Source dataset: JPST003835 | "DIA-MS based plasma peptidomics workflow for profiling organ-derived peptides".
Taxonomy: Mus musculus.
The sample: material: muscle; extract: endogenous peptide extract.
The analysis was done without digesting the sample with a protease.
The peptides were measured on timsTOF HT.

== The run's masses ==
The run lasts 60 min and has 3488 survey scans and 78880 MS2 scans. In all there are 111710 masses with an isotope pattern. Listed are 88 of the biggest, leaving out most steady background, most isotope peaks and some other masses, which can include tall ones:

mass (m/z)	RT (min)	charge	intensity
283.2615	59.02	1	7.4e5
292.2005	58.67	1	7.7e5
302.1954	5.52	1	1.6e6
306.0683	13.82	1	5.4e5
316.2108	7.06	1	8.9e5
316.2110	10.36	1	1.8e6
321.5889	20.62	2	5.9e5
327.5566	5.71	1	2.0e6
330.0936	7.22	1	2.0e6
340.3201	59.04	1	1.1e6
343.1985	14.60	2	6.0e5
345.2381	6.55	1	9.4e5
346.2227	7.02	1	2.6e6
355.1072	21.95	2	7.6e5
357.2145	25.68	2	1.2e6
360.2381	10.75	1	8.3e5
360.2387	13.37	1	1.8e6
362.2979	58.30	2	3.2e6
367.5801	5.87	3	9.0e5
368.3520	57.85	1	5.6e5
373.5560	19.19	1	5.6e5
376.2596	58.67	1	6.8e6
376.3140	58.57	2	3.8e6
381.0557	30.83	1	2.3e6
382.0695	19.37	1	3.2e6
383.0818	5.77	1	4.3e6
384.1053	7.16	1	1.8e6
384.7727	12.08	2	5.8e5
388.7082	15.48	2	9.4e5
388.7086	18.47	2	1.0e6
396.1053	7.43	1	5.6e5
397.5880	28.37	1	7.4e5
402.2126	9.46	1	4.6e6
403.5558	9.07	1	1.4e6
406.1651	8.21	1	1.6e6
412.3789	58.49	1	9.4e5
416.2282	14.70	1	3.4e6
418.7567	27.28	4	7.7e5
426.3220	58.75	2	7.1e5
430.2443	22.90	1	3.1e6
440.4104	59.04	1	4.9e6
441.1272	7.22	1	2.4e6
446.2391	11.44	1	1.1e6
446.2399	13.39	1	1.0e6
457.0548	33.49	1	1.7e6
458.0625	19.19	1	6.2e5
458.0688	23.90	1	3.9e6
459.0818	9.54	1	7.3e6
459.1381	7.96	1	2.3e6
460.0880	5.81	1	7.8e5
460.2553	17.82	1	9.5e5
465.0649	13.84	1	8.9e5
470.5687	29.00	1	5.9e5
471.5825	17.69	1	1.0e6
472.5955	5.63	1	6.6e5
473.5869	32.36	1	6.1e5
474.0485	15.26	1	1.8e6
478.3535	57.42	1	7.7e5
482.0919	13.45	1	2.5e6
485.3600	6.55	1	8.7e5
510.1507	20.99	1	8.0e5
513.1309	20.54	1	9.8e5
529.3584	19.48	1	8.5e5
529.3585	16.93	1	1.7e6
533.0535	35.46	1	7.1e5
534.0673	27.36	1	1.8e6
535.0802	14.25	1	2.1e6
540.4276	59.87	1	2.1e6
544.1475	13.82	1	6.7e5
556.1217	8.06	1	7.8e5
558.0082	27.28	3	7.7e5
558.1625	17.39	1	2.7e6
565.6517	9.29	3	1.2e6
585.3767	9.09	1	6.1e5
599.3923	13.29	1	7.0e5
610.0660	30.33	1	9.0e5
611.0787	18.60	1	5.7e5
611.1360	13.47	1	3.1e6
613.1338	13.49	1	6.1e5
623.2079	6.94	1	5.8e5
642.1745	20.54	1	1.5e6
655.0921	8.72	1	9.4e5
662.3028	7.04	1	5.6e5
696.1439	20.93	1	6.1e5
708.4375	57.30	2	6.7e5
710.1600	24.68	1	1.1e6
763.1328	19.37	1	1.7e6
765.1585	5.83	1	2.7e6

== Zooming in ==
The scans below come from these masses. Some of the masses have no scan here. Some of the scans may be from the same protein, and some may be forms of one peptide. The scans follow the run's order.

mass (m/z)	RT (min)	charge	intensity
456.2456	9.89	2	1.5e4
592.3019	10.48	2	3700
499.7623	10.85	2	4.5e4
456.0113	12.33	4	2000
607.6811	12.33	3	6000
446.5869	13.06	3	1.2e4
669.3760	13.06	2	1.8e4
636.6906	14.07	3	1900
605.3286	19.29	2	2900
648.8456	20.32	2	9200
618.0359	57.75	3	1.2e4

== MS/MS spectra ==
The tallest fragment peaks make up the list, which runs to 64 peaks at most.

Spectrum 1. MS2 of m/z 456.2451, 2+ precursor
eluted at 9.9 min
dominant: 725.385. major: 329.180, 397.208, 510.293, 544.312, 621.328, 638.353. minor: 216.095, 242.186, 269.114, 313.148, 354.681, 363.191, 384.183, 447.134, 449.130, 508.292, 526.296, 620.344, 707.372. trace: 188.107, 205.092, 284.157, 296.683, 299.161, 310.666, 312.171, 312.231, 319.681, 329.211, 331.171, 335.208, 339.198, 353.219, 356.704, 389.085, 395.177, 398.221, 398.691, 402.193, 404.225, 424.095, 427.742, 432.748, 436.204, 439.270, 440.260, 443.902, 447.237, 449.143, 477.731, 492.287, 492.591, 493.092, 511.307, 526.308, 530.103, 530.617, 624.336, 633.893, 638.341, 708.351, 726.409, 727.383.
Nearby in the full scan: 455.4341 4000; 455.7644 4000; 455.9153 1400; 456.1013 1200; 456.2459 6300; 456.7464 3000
Peptide: SVSQIKSY (99%)
From: Svs2 protein (Semg1, Q3B802)
Identified fragments: int. IK at 242.186 | y2 at 269.114 | y5²⁺ at 319.681 | int. SQI at 329.180 | y6-NH3²⁺ at 354.681 | b7-H2O²⁺ at 356.704 | y6²⁺ at 363.191 | b4-H2O at 384.183 | y3 at 397.208 | b4 at 402.193 | prec-H2O²⁺ at 447.237 | y4-H2O at 492.287 | y4 at 510.293 | y5-H2O at 620.344 | y5-NH3 at 621.328 | y5 at 638.353 | y6-H2O at 707.372 | y6-NH3 at 708.351 | y6 at 725.385

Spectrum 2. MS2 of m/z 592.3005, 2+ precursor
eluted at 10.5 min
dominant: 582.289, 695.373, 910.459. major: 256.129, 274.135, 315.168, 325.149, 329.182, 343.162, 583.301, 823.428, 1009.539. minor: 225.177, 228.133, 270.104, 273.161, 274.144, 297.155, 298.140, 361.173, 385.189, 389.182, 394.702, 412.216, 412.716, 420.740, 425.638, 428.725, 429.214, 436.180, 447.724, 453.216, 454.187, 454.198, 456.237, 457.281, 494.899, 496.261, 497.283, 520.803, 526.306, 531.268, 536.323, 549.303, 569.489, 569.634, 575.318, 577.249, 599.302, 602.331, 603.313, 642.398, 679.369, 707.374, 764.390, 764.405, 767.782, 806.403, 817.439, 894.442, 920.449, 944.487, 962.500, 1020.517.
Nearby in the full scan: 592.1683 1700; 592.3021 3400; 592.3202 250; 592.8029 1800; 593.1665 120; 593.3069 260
Peptide: SSVSQIKSYGQ (99%)
From: Svs2 protein (Semg1, Q3B802)
Identified fragments: b3-H2O at 256.129 | b3 at 274.144 | int. VSQ-H2O at 297.155 | int. VSQ at 315.168 | int. SQI at 329.182 | b4-H2O at 343.162 | b4 at 361.173 | y7²⁺ at 412.216 | y7²⁺ 13C at 412.716 | y4-H2O at 436.180 | y4 at 454.198 | y9-H2O²⁺ at 496.261 | y5 at 582.289 | prec-H2O²⁺ at 583.301 | y6 at 695.373 | y7-NH3 at 806.403 | b8 at 817.439 | y7 at 823.428 | y8 at 910.459 | b9-H2O at 962.500 | y9 at 1009.539 | b10-NH3 at 1020.517

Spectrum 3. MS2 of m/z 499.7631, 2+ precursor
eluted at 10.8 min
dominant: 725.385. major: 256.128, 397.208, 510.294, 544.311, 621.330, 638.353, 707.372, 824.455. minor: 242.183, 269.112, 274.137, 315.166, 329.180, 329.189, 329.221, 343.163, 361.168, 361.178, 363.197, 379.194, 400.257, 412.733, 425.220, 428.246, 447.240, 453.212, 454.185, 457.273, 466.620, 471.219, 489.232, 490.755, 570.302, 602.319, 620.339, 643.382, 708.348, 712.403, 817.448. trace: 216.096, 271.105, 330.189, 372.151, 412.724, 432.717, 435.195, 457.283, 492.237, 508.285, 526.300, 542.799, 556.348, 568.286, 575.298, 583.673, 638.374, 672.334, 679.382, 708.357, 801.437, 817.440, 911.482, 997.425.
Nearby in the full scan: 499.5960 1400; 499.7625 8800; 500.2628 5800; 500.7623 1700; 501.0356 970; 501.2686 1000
Compared with scan 1, the neutral mass is about 87.04 Da heavier. Shared peaks include that scan's y2, y3, y4, y5, y6 and y6²⁺. Moved by the same mass: that scan's b4 to 489.232 (b5 here).
Peptide: SSVSQIKSY (99%)
From: Svs2 protein (Semg1, Q3B802)
Identified fragments: int. SQ at 216.096 | b3-H2O at 256.128 | y2 at 269.112 | b3 at 274.137 | int. VSQ at 315.166 | int. SQI at 329.180 | int. IKS at 329.221 | b4-H2O at 343.163 | b4 at 361.168 | y6²⁺ at 363.197 | y3-H2O at 379.194 | y3 at 397.208 | y7²⁺ at 412.733 | y8-H2O²⁺ at 447.240 | b5-H2O at 471.219 | b5 at 489.232 | prec-H2O²⁺ at 490.755 | y4 at 510.294 | b6 at 602.319 | y5-H2O at 620.339 | y5-NH3 at 621.330 | y5 at 638.353 | y6-H2O at 707.372 | y6-NH3 at 708.357 | b7-H2O at 712.403 | y6 at 725.385 | b8 at 817.440 | y7 at 824.455 | y8 at 911.482

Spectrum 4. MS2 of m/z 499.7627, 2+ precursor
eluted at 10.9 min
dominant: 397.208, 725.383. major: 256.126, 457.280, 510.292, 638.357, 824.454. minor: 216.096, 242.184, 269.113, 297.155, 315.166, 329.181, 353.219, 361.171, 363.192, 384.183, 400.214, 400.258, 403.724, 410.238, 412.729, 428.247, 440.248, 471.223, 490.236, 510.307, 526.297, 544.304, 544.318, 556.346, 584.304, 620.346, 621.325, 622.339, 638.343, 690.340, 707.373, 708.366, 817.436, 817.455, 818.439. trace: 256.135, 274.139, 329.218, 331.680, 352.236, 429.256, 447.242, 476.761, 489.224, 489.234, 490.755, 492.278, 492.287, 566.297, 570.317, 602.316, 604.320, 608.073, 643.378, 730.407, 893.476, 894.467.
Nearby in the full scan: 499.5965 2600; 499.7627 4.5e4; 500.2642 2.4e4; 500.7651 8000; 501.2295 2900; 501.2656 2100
The same precursor as scan 3 and at about the same time. Recurring here: scan 3's y2, y3, y4, y5, y6, y6²⁺, y7 and y7²⁺.
Peptide: SSVSQIKSY (99%)
From: Svs2 protein (Semg1, Q3B802)
Identified fragments: int. SQ at 216.096 | int. IK at 242.184 | b3-H2O at 256.126 | y2 at 269.113 | b3 at 274.139 | int. VSQ-H2O at 297.155 | int. VSQ at 315.166 | int. SQI at 329.181 | int. IKS at 329.218 | b4 at 361.171 | y6²⁺ at 363.192 | y3 at 397.208 | b8-H2O²⁺ at 400.214 | y7-H2O²⁺ at 403.724 | y7²⁺ at 412.729 | int. VSQI at 428.247 | y8-H2O²⁺ at 447.242 | int. SQIK at 457.280 | b5-H2O at 471.223 | b5 at 489.234 | prec-H2O²⁺ at 490.755 | y4-H2O at 492.278 | y4 at 510.292 | b6-H2O at 584.304 | b6 at 602.316 | y5-H2O at 620.346 | y5-NH3 at 621.325 | y5 at 638.357 | y6-H2O at 707.373 | y6 at 725.383 | b7 at 730.407 | b8 at 817.436 | y7 at 824.454 | y8-H2O at 893.476 | y8-NH3 at 894.467

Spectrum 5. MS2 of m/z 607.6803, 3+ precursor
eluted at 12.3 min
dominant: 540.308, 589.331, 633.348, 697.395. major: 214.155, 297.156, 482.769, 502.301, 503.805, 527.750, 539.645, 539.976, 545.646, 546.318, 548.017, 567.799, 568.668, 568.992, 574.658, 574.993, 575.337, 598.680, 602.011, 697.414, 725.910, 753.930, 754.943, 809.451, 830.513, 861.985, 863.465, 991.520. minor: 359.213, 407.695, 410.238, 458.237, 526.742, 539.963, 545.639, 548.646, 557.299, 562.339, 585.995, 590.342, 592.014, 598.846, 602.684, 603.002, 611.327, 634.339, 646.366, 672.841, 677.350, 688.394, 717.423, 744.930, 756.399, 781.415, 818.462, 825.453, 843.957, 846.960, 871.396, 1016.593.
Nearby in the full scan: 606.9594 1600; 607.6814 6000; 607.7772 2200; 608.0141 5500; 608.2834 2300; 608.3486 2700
Peptide: VSQIKSYGQLKSGGQLK (99%)
From: Svs2 protein (Semg1, Q3B802)
Identified fragments: b3-H2O at 297.156 | y7²⁺ at 359.213 | b4-H2O at 410.238 | y5 at 502.301 | y15³⁺ at 545.646 | y16³⁺ at 574.658 | y16³⁺ 13C at 574.993 | y6 at 589.331 | prec-NH3³⁺ at 602.011 | y12²⁺ at 633.348 | y13-H2O²⁺ at 688.394 | y13²⁺ at 697.395 | y7 at 717.423 | y14-H2O²⁺ at 744.930 | y14²⁺ at 753.930 | b15²⁺ at 781.415 | y15-NH3²⁺ at 809.451 | y8 at 830.513 | b8 at 863.465 | b9 at 991.520

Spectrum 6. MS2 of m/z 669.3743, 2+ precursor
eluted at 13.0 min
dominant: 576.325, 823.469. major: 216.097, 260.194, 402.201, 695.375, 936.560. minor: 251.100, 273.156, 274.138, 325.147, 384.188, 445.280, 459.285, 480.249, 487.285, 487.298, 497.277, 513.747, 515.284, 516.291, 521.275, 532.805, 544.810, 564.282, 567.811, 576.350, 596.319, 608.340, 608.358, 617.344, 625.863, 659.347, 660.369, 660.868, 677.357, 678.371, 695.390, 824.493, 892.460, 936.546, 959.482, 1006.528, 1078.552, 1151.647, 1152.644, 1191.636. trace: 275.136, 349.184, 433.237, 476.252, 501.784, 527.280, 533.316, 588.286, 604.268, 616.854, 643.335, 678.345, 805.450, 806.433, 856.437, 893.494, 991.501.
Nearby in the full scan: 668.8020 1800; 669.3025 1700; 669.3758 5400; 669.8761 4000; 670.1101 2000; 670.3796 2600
Compared with scan 1, the neutral mass is about 426.26 Da heavier. The peaks in common include that scan's b4. Moved by the same mass, divided by the ion's charge: that scan's y2 to 695.375 (y6 here), y3 to 823.469 (y7 here), y4 to 936.546 (y8 here), y5²⁺ to 532.805 (y9²⁺ here), y6 to 1151.647 (y10 here).
Peptide: SVSQIKSYGQLK (99%)
From: Svs2 protein (Semg1, Q3B802)
Identified fragments: int. SQ at 216.097 | y2 at 260.194 | b3 at 274.138 | b4-H2O at 384.188 | b4 at 402.201 | y4 at 445.280 | a5 at 487.285 | b5-H2O at 497.277 | b5 at 515.284 | y9²⁺ at 532.805 | y10-NH3²⁺ at 567.811 | y10²⁺ at 576.325 | b11²⁺ at 596.319 | y5 at 608.340 | y11-H2O²⁺ at 616.854 | y11-NH3²⁺ at 617.344 | y11²⁺ at 625.863 | prec-H2O²⁺ at 660.369 | prec-NH3²⁺ at 660.868 | y6-H2O at 677.357 | y6-NH3 at 678.345 | y6 at 695.375 | y7-H2O at 805.450 | y7-NH3 at 806.433 | y7 at 823.469 | y8 at 936.546 | b10 at 1078.552 | y10 at 1151.647 | y10 13C at 1152.644 | b11 at 1191.636

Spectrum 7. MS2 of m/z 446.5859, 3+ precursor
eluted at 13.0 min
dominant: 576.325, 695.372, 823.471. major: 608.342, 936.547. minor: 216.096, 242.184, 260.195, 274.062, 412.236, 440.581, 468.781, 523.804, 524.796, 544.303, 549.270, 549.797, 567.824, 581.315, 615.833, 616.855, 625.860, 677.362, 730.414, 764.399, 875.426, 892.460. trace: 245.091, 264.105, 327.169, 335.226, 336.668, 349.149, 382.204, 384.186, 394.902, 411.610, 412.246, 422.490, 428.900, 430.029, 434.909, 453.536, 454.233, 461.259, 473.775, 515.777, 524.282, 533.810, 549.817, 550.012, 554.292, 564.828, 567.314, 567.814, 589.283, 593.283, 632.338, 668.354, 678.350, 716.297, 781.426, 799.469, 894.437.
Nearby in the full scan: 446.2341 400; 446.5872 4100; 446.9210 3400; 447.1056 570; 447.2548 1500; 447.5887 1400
Same neutral mass as scan 6, in a different charge state and at about the same time. The peaks in common include that scan's y2, y5, y6, y7, y8, y10²⁺ and y11²⁺.
Peptide: SVSQIKSYGQLK (99%)
From: Svs2 protein (Semg1, Q3B802)
Identified fragments: int. SQ at 216.096 | y2 at 260.195 | int. YGQ at 349.149 | b4-H2O at 384.186 | y7²⁺ at 412.236 | prec-H2O³⁺ at 440.581 | y8²⁺ at 468.781 | y9-H2O²⁺ at 523.804 | y10-H2O²⁺ at 567.314 | y10-NH3²⁺ at 567.814 | y10²⁺ at 576.325 | y5 at 608.342 | y11-H2O²⁺ at 616.855 | y11²⁺ at 625.860 | y6-H2O at 677.362 | y6-NH3 at 678.350 | y6 at 695.372 | b7 at 730.414 | y7 at 823.471 | y8 at 936.547

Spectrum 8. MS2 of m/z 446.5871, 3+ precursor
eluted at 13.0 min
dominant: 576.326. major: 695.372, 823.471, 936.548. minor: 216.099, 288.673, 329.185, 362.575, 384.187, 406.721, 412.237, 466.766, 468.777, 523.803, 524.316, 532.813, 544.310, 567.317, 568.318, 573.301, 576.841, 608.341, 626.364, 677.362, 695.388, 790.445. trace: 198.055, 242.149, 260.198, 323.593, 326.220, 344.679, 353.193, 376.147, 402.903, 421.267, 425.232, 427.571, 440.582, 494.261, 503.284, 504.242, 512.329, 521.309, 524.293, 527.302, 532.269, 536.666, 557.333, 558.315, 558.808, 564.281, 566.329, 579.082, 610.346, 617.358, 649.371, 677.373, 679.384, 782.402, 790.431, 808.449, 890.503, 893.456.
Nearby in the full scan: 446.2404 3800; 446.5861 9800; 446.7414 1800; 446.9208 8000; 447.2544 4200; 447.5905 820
The same precursor as scan 7 and at about the same time. Recurring here: scan 7's y2, y5, y6, y7, y7²⁺, y8, y8²⁺ and y10²⁺.
Peptide: SVSQIKSYGQLK (99%)
From: Svs2 protein (Semg1, Q3B802)
Identified fragments: int. SQ at 216.099 | int. QI at 242.149 | y2 at 260.198 | b4-H2O at 384.187 | y7²⁺ at 412.237 | prec-H2O³⁺ at 440.582 | y8²⁺ at 468.777 | y9-H2O²⁺ at 523.803 | y9-NH3²⁺ at 524.293 | y9²⁺ at 532.813 | y10-H2O²⁺ at 567.317 | y10²⁺ at 576.326 | y5 at 608.341 | y6-H2O at 677.362 | y6 at 695.372 | y7 at 823.471 | b8 at 893.456 | y8 at 936.548

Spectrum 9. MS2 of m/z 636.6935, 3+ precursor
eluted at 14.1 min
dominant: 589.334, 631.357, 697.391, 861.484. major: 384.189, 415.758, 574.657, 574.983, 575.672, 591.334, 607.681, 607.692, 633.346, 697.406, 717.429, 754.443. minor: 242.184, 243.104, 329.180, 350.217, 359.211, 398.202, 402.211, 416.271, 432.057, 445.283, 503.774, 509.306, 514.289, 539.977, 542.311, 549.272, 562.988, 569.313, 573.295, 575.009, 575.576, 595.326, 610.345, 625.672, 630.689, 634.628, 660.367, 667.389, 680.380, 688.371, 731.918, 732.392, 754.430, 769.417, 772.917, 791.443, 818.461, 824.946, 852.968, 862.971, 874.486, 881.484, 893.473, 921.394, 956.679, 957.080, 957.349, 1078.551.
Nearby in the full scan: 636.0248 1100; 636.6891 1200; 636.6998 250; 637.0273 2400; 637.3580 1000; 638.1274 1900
Relative to scan 5, the neutral mass is about 87.04 Da heavier. Shared peaks include scan 5's y6, y7, y7²⁺, y12²⁺, y13²⁺ and y16³⁺. Moved by the same mass, divided by the ion's charge: that scan's b9 to 1078.551 (b10 here), b15²⁺ to 824.946 (b16²⁺ here).
Peptide: SVSQIKSYGQLKSGGQLK (99%)
From: Svs2 protein (Semg1, Q3B802)
Identified fragments: int. SQI at 329.180 | y7-H2O²⁺ at 350.217 | y7²⁺ at 359.211 | b4-H2O at 384.189 | y8²⁺ at 415.758 | y4 at 445.283 | y16³⁺ at 574.657 | y6 at 589.334 | y17³⁺ at 607.681 | prec-H2O³⁺ at 630.689 | y12²⁺ at 633.346 | b12²⁺ at 660.367 | y13²⁺ at 697.391 | y7 at 717.429 | b14²⁺ at 732.392 | b16²⁺ at 824.946 | y16-NH3²⁺ at 852.968 | y16²⁺ at 861.484 | b17²⁺ at 881.484 | b8 at 893.473 | b10 at 1078.551

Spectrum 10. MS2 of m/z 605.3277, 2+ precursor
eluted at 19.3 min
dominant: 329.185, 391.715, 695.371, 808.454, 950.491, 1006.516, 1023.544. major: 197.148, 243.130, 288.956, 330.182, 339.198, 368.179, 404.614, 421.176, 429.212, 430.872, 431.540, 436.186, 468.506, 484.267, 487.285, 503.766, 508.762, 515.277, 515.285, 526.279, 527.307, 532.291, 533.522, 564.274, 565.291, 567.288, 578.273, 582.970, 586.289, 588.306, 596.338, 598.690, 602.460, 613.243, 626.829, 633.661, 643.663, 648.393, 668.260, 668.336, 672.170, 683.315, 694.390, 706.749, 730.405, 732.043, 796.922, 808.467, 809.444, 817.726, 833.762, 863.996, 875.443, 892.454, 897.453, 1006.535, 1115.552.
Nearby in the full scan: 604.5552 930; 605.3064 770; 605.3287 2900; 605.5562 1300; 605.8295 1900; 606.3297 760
Compared with scan 6, the neutral mass is about 128.09 Da lighter. Shared peaks include scan 6's b5. Shifted by that mass: scan 6's y7 to 695.371 (y6 here), y8 to 808.454 (y7 here), y10 to 1023.544 (y9 here).
Peptide: SVSQIKSYGQL (99%)
From: Svs2 protein (Semg1, Q3B802)
Identified fragments: y2-NH3 at 243.130 | a5 at 487.285 | y9-NH3²⁺ at 503.766 | b5 at 515.285 | y6 at 695.371 | b7 at 730.405 | y7 at 808.454 | b9 at 950.491 | y9-NH3 at 1006.516 | y9 at 1023.544

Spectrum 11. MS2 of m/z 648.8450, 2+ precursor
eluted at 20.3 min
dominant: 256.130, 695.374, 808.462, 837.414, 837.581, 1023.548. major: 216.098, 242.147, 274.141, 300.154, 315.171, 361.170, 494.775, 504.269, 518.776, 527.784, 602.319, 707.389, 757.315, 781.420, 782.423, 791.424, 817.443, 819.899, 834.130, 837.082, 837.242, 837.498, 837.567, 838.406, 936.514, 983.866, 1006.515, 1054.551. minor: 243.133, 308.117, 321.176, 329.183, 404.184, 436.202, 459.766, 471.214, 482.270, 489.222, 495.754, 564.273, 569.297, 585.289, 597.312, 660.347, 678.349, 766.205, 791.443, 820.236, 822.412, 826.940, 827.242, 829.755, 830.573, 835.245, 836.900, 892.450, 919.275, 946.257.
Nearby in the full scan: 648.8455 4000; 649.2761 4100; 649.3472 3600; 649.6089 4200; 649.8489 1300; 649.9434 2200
Against scan 10, the neutral mass is about 87.03 Da heavier. Recurring here: that scan's y6, y7 and y9. Moved by the same mass: scan 10's b5 to 602.319 (b6 here), b7 to 817.443 (b8 here).
Peptide: SSVSQIKSYGQL (90%)
From: Svs2 protein (Semg1, Q3B802)
Identified fragments: y2-NH3 at 243.133 | b3-H2O at 256.130 | b3 at 274.141 | y3-NH3 at 300.154 | int. SQI at 329.183 | b4 at 361.170 | b5-H2O at 471.214 | b5 at 489.222 | b6-NH3 at 585.289 | b6 at 602.319 | y6-NH3 at 678.349 | y6 at 695.374 | y7-NH3 at 791.424 | y7 at 808.462 | b8 at 817.443 | y8 at 936.514 | y9-NH3 at 1006.515 | y9 at 1023.548

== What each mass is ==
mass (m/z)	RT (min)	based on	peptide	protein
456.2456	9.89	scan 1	SVSQIKSY	Semg1
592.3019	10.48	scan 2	SSVSQIKSYGQ	Semg1
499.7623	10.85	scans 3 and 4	SSVSQIKSY	Semg1
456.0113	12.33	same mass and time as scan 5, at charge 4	VSQIKSYGQLKSGGQLK	Semg1
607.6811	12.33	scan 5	VSQIKSYGQLKSGGQLK	Semg1
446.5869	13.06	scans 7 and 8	SVSQIKSYGQLK	Semg1
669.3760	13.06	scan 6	SVSQIKSYGQLK	Semg1
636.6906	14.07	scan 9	SVSQIKSYGQLKSGGQLK	Semg1
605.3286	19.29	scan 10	SVSQIKSYGQL	Semg1
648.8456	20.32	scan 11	SSVSQIKSYGQL	Semg1
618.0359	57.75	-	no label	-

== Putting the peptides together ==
- Scans 1, 2, 3, 4, 5, 6, 7, 8, 9, 10 and 11: 8 peptides of Svs2 protein (Semg1, Q3B802). These scans cover residues 136-154 of its 409 residues.